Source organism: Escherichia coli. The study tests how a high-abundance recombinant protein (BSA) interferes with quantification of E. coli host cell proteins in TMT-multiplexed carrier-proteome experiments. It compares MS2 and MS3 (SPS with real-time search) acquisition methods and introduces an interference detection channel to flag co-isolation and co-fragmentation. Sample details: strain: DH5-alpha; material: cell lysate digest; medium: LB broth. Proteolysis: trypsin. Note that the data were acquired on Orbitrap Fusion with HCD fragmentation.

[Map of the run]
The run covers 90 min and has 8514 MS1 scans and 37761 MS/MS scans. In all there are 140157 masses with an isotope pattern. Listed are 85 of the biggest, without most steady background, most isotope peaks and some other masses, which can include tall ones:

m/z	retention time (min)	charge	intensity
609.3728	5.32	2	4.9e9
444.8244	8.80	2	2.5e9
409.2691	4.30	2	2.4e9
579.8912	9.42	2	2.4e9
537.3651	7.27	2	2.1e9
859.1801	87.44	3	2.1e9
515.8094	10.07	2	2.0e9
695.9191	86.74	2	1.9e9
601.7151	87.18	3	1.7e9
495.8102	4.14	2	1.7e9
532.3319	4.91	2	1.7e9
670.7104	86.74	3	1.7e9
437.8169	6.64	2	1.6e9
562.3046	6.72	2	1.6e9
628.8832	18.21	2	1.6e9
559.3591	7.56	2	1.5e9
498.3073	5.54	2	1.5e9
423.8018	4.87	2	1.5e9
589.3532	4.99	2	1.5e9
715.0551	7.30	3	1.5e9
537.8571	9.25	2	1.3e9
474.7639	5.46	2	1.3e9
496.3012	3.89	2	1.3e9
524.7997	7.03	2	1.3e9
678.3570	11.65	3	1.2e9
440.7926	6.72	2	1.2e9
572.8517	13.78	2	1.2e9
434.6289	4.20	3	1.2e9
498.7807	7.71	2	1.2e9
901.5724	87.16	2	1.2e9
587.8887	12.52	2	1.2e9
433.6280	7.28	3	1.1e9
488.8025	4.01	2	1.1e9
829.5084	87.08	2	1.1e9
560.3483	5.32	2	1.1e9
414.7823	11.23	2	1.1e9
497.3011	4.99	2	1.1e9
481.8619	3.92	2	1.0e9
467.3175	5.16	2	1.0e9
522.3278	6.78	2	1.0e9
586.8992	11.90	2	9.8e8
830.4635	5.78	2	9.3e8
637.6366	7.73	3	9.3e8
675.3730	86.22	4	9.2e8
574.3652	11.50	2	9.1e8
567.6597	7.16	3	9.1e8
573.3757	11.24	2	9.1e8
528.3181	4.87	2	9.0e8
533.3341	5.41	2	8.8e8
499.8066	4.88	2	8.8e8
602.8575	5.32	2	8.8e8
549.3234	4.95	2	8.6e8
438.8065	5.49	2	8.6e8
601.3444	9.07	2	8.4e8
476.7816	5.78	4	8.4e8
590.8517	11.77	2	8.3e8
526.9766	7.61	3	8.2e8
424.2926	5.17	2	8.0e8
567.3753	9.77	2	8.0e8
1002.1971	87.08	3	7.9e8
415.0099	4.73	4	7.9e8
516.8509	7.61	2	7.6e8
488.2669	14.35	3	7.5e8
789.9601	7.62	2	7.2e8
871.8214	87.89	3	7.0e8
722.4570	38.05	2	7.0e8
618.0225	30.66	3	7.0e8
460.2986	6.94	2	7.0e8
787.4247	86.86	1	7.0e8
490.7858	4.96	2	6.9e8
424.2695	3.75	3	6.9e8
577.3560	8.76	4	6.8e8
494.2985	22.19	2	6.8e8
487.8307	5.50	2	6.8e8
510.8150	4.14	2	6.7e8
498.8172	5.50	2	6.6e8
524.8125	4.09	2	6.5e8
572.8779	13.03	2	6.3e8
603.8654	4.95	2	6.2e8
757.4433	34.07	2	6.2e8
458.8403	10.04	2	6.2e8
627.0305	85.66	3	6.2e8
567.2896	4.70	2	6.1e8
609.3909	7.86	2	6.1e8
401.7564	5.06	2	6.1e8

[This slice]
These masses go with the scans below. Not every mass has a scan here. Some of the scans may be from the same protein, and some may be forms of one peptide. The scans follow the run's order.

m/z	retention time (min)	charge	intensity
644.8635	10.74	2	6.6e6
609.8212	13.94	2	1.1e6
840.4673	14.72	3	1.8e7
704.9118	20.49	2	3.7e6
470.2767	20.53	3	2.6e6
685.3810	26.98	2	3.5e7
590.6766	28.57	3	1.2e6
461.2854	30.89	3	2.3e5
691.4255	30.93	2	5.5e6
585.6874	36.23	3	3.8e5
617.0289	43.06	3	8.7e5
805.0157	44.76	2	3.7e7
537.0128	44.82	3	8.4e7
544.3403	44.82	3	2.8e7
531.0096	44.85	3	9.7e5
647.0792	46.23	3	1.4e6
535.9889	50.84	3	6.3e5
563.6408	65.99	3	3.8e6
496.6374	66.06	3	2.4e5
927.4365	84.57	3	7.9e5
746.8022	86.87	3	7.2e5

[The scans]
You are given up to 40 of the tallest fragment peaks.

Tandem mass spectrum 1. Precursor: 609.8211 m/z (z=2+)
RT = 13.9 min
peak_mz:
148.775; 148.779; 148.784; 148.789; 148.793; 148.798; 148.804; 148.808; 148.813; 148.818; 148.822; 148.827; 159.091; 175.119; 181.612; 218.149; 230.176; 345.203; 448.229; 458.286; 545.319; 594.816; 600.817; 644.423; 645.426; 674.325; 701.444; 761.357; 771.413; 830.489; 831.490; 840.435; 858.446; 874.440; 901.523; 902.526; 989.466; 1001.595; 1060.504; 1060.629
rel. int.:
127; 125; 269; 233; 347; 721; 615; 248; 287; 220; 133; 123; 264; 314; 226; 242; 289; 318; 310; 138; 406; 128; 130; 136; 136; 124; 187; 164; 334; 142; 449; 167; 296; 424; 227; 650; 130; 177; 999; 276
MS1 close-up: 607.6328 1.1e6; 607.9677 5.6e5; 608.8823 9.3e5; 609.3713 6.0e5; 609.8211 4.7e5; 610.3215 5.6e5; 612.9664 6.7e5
Fragment assignments: 159.091 = W immonium; 175.119 = y1; 345.203 = b1; 448.229 = y3; 458.286 = b2; 545.319 = b3; 600.817 = parent-H2O++; 674.325 = y5; 761.357 = y6; 771.413 = b5; 840.435 = b6-H2O; 858.446 = b6; 874.440 = y7
Best candidate: [TMT6plex]-DLSPESWR
ID confidence: 0.99
Source protein: Glutathione/L-cysteine transport system ATP-binding/permease protein CydD (cydD, P29018)

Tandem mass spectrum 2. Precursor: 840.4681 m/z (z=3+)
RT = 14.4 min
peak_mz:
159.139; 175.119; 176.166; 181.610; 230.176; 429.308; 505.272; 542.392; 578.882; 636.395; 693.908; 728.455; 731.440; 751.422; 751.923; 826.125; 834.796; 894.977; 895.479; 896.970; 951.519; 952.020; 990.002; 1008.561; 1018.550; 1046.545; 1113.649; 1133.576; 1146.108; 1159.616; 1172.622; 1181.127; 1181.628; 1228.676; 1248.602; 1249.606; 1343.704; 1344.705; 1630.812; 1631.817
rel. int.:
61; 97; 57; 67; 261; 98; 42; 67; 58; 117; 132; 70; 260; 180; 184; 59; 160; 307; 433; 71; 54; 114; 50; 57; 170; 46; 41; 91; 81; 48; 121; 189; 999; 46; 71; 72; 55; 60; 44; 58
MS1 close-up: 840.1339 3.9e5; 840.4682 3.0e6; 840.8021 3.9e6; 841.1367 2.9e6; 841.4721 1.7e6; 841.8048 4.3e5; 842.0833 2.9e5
Fragment assignments: 175.119 = y1; 895.479 = y8-H2O; 1172.622 = b17++
Best candidate: [TMT6plex]-MSRVC[Carbamidomethyl]QVTGK[TMT6plex]RPVTGNNR selected as M+1
ID confidence: 0.20
Other contenders: [TMT6plex]-M[Oxidation]QILADLLNTIPAIDSTAMSR (prob. 0.10)

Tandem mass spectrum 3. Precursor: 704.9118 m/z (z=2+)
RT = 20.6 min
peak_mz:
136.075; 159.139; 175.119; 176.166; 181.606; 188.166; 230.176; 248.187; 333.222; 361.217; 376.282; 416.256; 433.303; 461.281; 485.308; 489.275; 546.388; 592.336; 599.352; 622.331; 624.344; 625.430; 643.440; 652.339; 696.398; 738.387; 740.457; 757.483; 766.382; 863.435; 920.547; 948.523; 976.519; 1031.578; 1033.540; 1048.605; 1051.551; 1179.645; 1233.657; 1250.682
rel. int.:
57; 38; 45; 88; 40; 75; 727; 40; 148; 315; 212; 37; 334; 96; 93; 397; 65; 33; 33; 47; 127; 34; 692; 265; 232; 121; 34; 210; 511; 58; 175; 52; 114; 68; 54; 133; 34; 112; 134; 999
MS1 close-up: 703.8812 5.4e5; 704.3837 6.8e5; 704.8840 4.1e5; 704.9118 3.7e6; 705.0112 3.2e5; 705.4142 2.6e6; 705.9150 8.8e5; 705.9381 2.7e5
Fragment assignments: 136.075 = Y immonium; 333.222 = a1; 361.217 = b1; 376.282 = y1; 433.303 = y2; 461.281 = a2; 489.275 = b2; 546.388 = y3; 624.344 = a3; 625.430 = y4-H2O; 643.440 = y4; 652.339 = b3; 696.398 = parent-NH3++; 738.387 = a4; 740.457 = y5-NH3; 757.483 = y5; 766.382 = b4; 863.435 = b5; 920.547 = y6; 948.523 = a6; 976.519 = b6; 1031.578 = y7-NH3; 1033.540 = b7; 1048.605 = y7
Best candidate: [TMT6plex]-MQYNPLGK[TMT6plex]
ID confidence: 0.99
Source protein: 1-deoxyxylulose-5-phosphate synthase YajO (yajO, P77735)

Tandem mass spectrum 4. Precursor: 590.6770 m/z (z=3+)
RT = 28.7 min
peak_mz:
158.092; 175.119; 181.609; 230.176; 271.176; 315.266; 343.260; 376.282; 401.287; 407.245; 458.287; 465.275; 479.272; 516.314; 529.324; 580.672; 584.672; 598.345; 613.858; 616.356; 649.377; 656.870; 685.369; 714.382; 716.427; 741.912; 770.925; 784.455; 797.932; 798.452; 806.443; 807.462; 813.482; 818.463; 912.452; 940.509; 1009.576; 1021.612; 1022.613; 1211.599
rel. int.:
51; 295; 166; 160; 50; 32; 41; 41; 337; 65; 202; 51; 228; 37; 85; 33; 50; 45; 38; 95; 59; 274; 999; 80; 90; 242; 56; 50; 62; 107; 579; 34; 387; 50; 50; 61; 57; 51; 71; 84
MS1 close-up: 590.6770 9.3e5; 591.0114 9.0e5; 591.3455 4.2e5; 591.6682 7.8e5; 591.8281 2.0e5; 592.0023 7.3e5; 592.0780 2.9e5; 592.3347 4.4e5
Fragment assignments: 158.092 = y1-NH3; 175.119 = y1; 271.176 = y2-NH3; 343.260 = b1; 401.287 = y3; 407.245 = y7++; 458.287 = b2; 479.272 = b7++; 516.314 = y4; 529.324 = b3; 584.672 = parent-H2O+++; 598.345 = b4-H2O; 616.356 = b4; 656.870 = y12++; 685.369 = b11++; 714.382 = y13++; 716.427 = y6; 741.912 = b12++; 798.452 = b13++; 813.482 = y7; 940.509 = b7-NH3; 1009.576 = y9-NH3
Best candidate: [TMT6plex]-IDASQGRPSIDLLR
ID confidence: 0.99
Source protein: Penicillin-binding protein activator LpoA (lpoA, P45464)

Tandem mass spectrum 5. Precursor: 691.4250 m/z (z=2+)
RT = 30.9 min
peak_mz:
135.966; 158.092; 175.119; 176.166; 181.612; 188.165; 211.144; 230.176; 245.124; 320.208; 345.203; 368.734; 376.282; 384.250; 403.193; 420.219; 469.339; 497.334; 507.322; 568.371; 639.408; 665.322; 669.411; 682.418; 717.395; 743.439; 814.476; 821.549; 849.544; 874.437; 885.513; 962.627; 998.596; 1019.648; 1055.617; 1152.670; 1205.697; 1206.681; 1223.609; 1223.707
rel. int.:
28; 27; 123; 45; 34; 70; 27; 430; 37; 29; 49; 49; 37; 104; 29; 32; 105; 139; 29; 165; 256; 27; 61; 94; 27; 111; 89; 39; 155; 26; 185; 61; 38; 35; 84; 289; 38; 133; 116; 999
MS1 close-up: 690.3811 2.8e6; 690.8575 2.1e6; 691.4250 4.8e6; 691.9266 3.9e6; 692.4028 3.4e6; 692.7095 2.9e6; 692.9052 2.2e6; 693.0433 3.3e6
Fragment assignments: 158.092 = y1-NH3; 175.119 = y1; 211.144 = internal PI; 245.124 = y2-NH3; 384.250 = b2; 403.193 = y4-NH3; 420.219 = y4; 469.339 = a3; 497.334 = b3; 568.371 = b4; 639.408 = b5; 682.418 = parent-H2O++; 743.439 = y7; 814.476 = y8; 821.549 = a7; 849.544 = b7; 885.513 = y9; 962.627 = b8; 998.596 = y10; 1019.648 = b9; 1055.617 = y11
Best candidate: [TMT6plex]-PGIAAPIIGTSR
ID confidence: 0.99
Source protein: 1-deoxyxylulose-5-phosphate synthase YajO (yajO, P77735)

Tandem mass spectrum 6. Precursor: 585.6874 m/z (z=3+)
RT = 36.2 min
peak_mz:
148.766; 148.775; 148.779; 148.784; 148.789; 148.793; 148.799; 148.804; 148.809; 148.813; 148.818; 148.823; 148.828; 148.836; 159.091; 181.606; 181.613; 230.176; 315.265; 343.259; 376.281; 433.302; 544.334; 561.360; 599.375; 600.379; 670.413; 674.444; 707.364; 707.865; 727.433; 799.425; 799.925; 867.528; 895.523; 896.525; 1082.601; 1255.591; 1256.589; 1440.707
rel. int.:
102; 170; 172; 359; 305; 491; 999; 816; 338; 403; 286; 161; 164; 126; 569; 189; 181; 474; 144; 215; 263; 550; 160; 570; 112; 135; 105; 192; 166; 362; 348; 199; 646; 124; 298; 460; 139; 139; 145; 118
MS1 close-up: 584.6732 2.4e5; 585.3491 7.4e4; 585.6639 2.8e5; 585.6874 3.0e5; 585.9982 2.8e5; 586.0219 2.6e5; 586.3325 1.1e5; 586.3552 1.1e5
Fragment assignments: 159.091 = W immonium; 315.265 = a1; 343.259 = b1; 376.281 = y1; 433.302 = y2; 544.334 = y3-NH3; 561.360 = y3; 599.375 = b3; 670.413 = b4; 674.444 = y4; 727.433 = b5; 867.528 = a7; 895.523 = b7
Best candidate: [TMT6plex]-LQQAGPAWIQGK[TMT6plex]
ID confidence: 0.99
Source protein: Glutathione/L-cysteine transport system ATP-binding/permease protein CydD (cydD, P29018)

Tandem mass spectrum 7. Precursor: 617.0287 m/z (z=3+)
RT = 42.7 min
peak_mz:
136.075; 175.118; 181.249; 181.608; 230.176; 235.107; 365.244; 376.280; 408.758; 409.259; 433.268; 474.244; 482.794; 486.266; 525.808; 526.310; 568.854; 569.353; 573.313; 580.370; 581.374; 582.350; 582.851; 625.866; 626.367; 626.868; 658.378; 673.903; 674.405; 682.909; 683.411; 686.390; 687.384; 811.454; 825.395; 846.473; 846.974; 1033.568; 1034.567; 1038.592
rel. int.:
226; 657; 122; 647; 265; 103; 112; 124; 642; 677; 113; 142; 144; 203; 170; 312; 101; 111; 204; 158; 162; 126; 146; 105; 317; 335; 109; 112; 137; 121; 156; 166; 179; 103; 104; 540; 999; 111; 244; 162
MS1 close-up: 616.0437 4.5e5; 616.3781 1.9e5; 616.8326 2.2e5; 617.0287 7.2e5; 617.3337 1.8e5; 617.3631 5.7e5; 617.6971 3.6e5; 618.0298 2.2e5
Fragment assignments: 175.118 = y1; 408.758 = b3++; 409.259 = b3++ 13C; 486.266 = y4; 525.808 = b5++; 582.350 = b6++; 582.851 = b6++ 13C; 625.866 = b7++; 673.903 = b8-NH3++; 674.405 = b8-NH3++ 13C; 686.390 = y6; 1033.568 = y9
Best candidate: [TMT6plex]-K[TMT6plex]NDFSISLPVDR
ID confidence: 0.99
Source protein: Chromosome partition protein MukF (mukF, Q8XDG2)

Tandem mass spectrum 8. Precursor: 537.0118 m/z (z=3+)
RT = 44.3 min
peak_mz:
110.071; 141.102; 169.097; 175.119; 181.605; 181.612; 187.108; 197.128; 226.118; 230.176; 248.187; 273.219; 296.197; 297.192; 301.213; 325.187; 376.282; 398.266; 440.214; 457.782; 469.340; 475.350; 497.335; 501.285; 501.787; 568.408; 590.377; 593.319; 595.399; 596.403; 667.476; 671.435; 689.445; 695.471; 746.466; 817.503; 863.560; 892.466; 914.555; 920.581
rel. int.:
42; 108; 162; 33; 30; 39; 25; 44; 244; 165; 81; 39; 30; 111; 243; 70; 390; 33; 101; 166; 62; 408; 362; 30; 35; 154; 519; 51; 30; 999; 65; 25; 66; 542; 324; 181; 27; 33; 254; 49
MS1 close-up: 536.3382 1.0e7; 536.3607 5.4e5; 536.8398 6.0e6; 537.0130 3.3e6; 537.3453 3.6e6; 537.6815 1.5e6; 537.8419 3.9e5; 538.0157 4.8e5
Fragment assignments: 141.102 = internal PA-CO; 169.097 = internal PA; 197.128 = internal PV; 226.118 = internal PAG; 273.219 = a1; 296.197 = internal PVV; 301.213 = b1; 325.187 = internal VPAG; 376.282 = y1; 398.266 = b2; 457.782 = y7++; 469.340 = a3; 475.350 = y2; 497.335 = b3; 568.408 = a4; 590.377 = y3; 596.403 = b4; 667.476 = a5; 671.435 = y4-H2O; 689.445 = y4; 695.471 = b5; 746.466 = y5; 817.503 = y6; 863.560 = b7; 914.555 = y7; 920.581 = b8
Best candidate: [TMT6plex]-APVVVPAGVDVK[TMT6plex]
ID confidence: 0.99
Source protein: Large ribosomal subunit protein uL6 (rplF, P0AG57)

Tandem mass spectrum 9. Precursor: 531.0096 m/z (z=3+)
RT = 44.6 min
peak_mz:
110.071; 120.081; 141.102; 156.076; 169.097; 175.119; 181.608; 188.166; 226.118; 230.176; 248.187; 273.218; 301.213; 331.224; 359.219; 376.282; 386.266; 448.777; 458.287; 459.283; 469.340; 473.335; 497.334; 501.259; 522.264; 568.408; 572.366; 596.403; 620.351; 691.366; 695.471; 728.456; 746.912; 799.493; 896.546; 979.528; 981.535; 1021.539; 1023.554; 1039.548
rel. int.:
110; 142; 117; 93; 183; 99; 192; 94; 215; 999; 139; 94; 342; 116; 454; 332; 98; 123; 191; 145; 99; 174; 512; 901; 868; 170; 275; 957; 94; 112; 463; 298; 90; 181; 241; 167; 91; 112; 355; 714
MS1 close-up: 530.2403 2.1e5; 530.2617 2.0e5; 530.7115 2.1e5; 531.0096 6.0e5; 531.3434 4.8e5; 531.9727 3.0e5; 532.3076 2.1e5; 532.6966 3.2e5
Relative to scan 8, the neutral mass is about 18.01 Da lighter. Shared peaks include that scan's b1, b3, b4, b5 and y1. Shifted by that mass, divided by the ion's charge: scan 8's y3 to 572.366, y5 to 728.456, y6 to 799.493, y7 to 896.546, y7++ to 448.777.
Fragment assignments: 273.218 = a1; 301.213 = b1; 376.282 = y1; 448.777 = y7++; 469.340 = a3; 497.334 = b3; 568.408 = a4; 572.366 = y3; 596.403 = b4; 695.471 = b5; 728.456 = y5; 799.493 = y6; 896.546 = y7
Best candidate: [TMT6plex]-APVVVPAGVD[Dehydrated]VK[TMT6plex]
ID confidence: 0.85
Source protein: Large ribosomal subunit protein uL6 (rplF, P0AG57)

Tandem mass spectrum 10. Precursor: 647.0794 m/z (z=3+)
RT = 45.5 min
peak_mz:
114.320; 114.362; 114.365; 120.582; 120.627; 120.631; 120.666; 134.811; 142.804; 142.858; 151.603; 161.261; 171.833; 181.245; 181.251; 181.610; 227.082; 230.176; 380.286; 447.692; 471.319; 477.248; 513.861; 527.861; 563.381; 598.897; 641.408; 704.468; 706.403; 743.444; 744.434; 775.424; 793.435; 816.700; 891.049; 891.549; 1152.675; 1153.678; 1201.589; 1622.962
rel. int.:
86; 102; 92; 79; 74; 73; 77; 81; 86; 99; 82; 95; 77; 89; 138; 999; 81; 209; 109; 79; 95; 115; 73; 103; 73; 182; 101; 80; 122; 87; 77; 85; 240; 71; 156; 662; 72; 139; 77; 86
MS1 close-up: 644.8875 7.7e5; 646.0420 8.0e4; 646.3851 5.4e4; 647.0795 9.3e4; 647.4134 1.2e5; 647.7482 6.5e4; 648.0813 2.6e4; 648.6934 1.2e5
Fragment assignments: 471.319 = b5++; 527.861 = b6++; 563.381 = b7++; 598.897 = b8++; 641.408 = parent-NH3+++; 743.444 = y7; 1152.675 = y12
Best candidate: [TMT6plex]-LSK[TMT6plex]PGIAAPIIGTSR
ID confidence: 0.75
Source protein: 1-deoxyxylulose-5-phosphate synthase YajO (yajO, P77735), if the peptide is right

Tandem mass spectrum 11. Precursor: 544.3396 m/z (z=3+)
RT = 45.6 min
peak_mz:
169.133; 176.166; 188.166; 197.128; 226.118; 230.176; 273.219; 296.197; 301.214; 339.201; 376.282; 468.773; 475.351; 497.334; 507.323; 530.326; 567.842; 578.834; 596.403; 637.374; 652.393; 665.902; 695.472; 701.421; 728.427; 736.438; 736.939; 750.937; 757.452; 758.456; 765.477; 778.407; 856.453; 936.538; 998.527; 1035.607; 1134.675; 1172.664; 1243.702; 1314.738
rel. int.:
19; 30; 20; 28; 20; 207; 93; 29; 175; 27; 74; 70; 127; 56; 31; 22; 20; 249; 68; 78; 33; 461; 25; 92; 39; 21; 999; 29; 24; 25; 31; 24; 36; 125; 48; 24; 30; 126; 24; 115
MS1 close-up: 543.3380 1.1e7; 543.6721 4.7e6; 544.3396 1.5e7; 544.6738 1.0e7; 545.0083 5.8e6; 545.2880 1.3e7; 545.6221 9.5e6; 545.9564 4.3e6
Compared with scan 8, this peptide measures about 21.98 Da heavier. The peaks in common include that scan's b1, b3, b4, b5, y1 and y2. Shifted by that mass, divided by the ion's charge: that scan's y7 to 936.538, y7++ to 468.773.
Fragment assignments: 226.118 = internal PAG; 273.219 = a1; 296.197 = internal PVV; 301.214 = b1; 376.282 = y1; 468.773 = y7++; 475.351 = y2; 497.334 = b3; 567.842 = y9++; 596.403 = b4; 665.902 = y11++; 695.472 = b5; 936.538 = y7; 1035.607 = y8; 1134.675 = y9
Best candidate: [TMT6plex]-APVVVPAGVDVK[TMT6plex], carrying a sodium ion in place of a proton (+21.982 Da) at an undetermined site
ID confidence: 0.90
Source protein: Large ribosomal subunit protein uL6 (rplF, P0AG57)

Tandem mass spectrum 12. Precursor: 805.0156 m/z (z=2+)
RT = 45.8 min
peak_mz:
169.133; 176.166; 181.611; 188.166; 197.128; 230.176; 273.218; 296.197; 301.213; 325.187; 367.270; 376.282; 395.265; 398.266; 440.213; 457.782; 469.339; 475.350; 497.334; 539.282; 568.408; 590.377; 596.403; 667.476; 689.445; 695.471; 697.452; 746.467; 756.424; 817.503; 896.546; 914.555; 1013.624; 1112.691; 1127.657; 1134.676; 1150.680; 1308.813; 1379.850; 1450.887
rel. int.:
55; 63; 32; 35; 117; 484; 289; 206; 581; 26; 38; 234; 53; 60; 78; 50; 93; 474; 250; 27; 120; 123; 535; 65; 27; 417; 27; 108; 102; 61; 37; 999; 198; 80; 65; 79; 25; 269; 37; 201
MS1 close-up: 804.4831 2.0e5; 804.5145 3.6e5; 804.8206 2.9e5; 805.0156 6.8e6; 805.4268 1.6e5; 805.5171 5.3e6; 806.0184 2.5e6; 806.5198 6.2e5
Same neutral mass as scan 8, at another charge, but 2 min later. The peaks in common include that scan's y1, y2, y3, y4, y5, y6, y7 and y7++.
Fragment assignments: 169.133 = internal PV-CO; 197.128 = internal PV; 273.218 = a1; 296.197 = internal PVV; 301.213 = b1; 376.282 = y1; 398.266 = b2; 457.782 = y7++; 469.339 = a3; 475.350 = y2; 497.334 = b3; 568.408 = a4; 590.377 = y3; 596.403 = b4; 667.476 = a5; 689.445 = y4; 695.471 = b5; 746.467 = y5; 817.503 = y6; 896.546 = y7-H2O; 914.555 = y7; 1013.624 = y8; 1112.691 = y9; 1134.676 = b10; 1308.813 = y11
Best candidate: [TMT6plex]-APVVVPAGVDVK[TMT6plex]
ID confidence: 0.99
Source protein: Large ribosomal subunit protein uL6 (rplF, P0AG57)

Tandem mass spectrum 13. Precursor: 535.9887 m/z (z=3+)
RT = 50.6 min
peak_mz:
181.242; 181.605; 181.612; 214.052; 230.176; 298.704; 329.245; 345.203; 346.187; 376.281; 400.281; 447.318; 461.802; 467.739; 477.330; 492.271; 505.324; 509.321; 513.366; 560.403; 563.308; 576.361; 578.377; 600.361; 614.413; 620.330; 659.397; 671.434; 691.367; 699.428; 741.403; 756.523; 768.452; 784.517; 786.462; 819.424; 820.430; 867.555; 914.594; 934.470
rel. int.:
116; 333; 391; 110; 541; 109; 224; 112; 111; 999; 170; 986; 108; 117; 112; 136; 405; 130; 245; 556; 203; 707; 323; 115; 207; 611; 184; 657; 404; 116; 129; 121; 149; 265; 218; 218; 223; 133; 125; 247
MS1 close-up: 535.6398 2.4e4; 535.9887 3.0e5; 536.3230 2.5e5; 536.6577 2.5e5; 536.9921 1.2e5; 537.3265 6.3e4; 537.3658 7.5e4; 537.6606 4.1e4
Fragment assignments: 345.203 = b1; 376.281 = y1; 447.318 = y2; 492.271 = b2; 560.403 = y3; 563.308 = b3; 620.330 = b4; 691.367 = b5; 819.424 = b6; 820.430 = b6 13C
Best candidate: [TMT6plex]-DFAGAQNLLAK[TMT6plex]
ID confidence: 0.99
Source protein: Penicillin-binding protein activator LpoA (lpoA, P45464)

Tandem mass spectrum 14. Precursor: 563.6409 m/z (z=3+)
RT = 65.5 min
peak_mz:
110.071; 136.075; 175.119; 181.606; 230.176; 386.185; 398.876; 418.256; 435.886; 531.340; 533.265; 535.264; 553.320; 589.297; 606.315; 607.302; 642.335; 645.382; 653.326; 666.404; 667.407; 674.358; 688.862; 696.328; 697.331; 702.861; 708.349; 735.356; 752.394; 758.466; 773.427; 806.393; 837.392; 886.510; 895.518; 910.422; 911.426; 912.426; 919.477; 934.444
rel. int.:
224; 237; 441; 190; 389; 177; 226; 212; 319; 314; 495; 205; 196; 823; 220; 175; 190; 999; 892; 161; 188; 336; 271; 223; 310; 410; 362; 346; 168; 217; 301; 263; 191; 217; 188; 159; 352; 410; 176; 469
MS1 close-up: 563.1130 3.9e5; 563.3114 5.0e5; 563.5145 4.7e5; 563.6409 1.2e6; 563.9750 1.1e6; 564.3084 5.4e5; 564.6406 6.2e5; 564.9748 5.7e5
Fragment assignments: 110.071 = H immonium; 136.075 = Y immonium; 175.119 = y1; 533.265 = b3; 553.320 = y4; 666.404 = y5; 696.328 = b4; 910.422 = b6
Best candidate: [TMT6plex]-GMDYVDILQIHR
ID confidence: 0.99
Source protein: 1-deoxyxylulose-5-phosphate synthase YajO (yajO, P77735)

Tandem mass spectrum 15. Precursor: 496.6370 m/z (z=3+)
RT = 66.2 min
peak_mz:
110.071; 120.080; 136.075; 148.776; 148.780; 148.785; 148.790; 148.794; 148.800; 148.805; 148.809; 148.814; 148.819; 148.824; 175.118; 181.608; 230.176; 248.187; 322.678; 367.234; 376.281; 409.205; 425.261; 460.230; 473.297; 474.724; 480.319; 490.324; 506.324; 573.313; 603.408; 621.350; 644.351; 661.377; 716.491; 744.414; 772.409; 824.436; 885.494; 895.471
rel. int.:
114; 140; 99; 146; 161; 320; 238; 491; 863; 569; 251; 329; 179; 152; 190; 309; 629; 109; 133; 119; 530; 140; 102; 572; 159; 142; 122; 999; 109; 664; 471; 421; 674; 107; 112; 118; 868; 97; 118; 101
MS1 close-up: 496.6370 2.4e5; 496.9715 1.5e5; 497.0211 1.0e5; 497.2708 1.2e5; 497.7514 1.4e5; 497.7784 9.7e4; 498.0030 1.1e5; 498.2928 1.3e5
Fragment assignments: 376.281 = y1; 460.230 = b2; 473.297 = y2-NH3; 490.324 = y2; 506.324 = y7-NH3++; 573.313 = b3; 603.408 = y3; 644.351 = b4; 716.491 = y4; 744.414 = a5; 772.409 = b5; 885.494 = b6
Best candidate: [TMT6plex]-DDIAQLLNK[TMT6plex]
ID confidence: 0.99
Source protein: Chromosome partition protein MukF (mukF, Q8XDG2)

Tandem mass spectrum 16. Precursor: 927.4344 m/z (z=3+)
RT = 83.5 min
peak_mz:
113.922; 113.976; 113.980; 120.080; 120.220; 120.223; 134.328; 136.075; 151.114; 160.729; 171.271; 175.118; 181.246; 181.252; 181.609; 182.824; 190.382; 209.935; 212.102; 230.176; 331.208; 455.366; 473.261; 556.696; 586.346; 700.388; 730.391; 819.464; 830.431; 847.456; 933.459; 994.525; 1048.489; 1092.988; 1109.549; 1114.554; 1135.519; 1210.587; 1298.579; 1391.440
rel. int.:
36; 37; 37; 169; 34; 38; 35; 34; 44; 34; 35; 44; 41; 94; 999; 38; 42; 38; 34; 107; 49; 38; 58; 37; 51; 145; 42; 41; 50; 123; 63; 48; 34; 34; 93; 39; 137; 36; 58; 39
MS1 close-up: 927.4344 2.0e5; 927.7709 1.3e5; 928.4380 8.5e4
Fragment assignments: 120.080 = F immonium; 136.075 = Y immonium; 175.118 = y1; 331.208 = y3; 473.261 = b3; 586.346 = b4; 700.388 = b5; 830.431 = b6-NH3; 847.456 = b6; 933.459 = y9; 994.525 = b7; 1048.489 = y10; 1109.549 = b8; 1135.519 = y11; 1210.587 = b9; 1298.579 = y12
Best candidate: [TMT6plex]-EGGINFFDTANSYSDGSSEEIVGR
ID confidence: 0.99
Source protein: 1-deoxyxylulose-5-phosphate synthase YajO (yajO, P77735)

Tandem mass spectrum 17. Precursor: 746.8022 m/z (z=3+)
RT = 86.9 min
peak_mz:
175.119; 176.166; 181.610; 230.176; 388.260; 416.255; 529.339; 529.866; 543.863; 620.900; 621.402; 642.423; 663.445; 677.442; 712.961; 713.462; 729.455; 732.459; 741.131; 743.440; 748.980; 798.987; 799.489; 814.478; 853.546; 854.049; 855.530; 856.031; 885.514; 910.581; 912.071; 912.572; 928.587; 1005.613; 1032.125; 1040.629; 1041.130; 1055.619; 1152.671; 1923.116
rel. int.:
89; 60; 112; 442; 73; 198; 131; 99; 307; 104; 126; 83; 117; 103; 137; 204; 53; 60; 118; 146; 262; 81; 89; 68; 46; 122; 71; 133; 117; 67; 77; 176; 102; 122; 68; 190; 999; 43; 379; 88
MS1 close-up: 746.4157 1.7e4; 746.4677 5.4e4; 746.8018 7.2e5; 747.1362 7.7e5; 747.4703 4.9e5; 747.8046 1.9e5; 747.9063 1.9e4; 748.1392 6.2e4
Compared with scan 5, this peptide measures about 856.55 Da heavier. The peaks in common include that scan's y1, y7, y8, y9 and y11.
Fragment assignments: 175.119 = y1; 388.260 = a1; 416.255 = b1; 529.339 = b2; 543.863 = b5++; 620.900 = b7++; 621.402 = b7++ 13C; 642.423 = b3; 677.442 = b8++; 712.961 = b9++; 713.462 = b9++ 13C; 729.455 = b4; 741.131 = parent-NH3+++; 743.440 = y7; 798.987 = y14++; 799.489 = y14++ 13C; 814.478 = y8; 853.546 = b12++; 855.530 = y15++; 856.031 = y15++ 13C; 885.514 = y9; 912.071 = y16++; 1055.619 = y11; 1152.671 = y12
Best candidate: [TMT6plex]-WLLSK[TMT6plex]PGIAAPIIGTSR
ID confidence: 0.99
Source protein: 1-deoxyxylulose-5-phosphate synthase YajO (yajO, P77735)

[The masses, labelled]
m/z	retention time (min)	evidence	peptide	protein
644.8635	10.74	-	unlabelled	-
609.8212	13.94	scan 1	[TMT6plex]-DLSPESWR	cydD
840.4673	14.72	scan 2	[TMT6plex]-MSRVC[Carbamidomethyl]QVTGK[TMT6plex]RPVTGNNR selected as M+1 (only a guess)	-
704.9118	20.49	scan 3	[TMT6plex]-MQYNPLGK[TMT6plex]	yajO
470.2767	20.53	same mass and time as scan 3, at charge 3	[TMT6plex]-MQYNPLGK[TMT6plex]	yajO
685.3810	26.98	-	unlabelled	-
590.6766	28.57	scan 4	[TMT6plex]-IDASQGRPSIDLLR	lpoA
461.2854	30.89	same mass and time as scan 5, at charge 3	[TMT6plex]-PGIAAPIIGTSR	yajO
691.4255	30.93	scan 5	[TMT6plex]-PGIAAPIIGTSR	yajO
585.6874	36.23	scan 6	[TMT6plex]-LQQAGPAWIQGK[TMT6plex]	cydD
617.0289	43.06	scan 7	[TMT6plex]-K[TMT6plex]NDFSISLPVDR	mukF
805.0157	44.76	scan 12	[TMT6plex]-APVVVPAGVDVK[TMT6plex]	rplF
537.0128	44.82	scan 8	[TMT6plex]-APVVVPAGVDVK[TMT6plex]	rplF
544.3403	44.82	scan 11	[TMT6plex]-APVVVPAGVDVK[TMT6plex] with a sodium ion in place of a proton (+21.982 Da) (unlocalised)	rplF
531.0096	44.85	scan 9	[TMT6plex]-APVVVPAGVD[Dehydrated]VK[TMT6plex]	rplF
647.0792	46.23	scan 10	[TMT6plex]-LSK[TMT6plex]PGIAAPIIGTSR (uncertain)	yajO, if the peptide is right
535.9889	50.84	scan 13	[TMT6plex]-DFAGAQNLLAK[TMT6plex]	lpoA
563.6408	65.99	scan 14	[TMT6plex]-GMDYVDILQIHR	yajO
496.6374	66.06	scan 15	[TMT6plex]-DDIAQLLNK[TMT6plex]	mukF
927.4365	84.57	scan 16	[TMT6plex]-EGGINFFDTANSYSDGSSEEIVGR	yajO
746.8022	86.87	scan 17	[TMT6plex]-WLLSK[TMT6plex]PGIAAPIIGTSR	yajO

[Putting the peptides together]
- Scans 1 and 6: 2 peptides of Glutathione/L-cysteine transport system ATP-binding/permease protein CydD (cydD, P29018). These scans cover residues 106-117 and 415-422 of its 588 residues.
- Scans 3, 5, 14, 16 and 17: 5 peptides of 1-deoxyxylulose-5-phosphate synthase YajO (yajO, P77735). These scans cover residues 1-8, 49-72, 117-128 and 272-288 of its 324 residues. Scan 10 may belong here too.
- Scans 4 and 13: 2 peptides of Penicillin-binding protein activator LpoA (lpoA, P45464). These scans cover residues 114-124 and 143-156 of its 678 residues.
- Scans 7 and 15: 2 peptides of Chromosome partition protein MukF (mukF, Q8XDG2). These scans cover residues 17-28 and 187-195 of its 440 residues.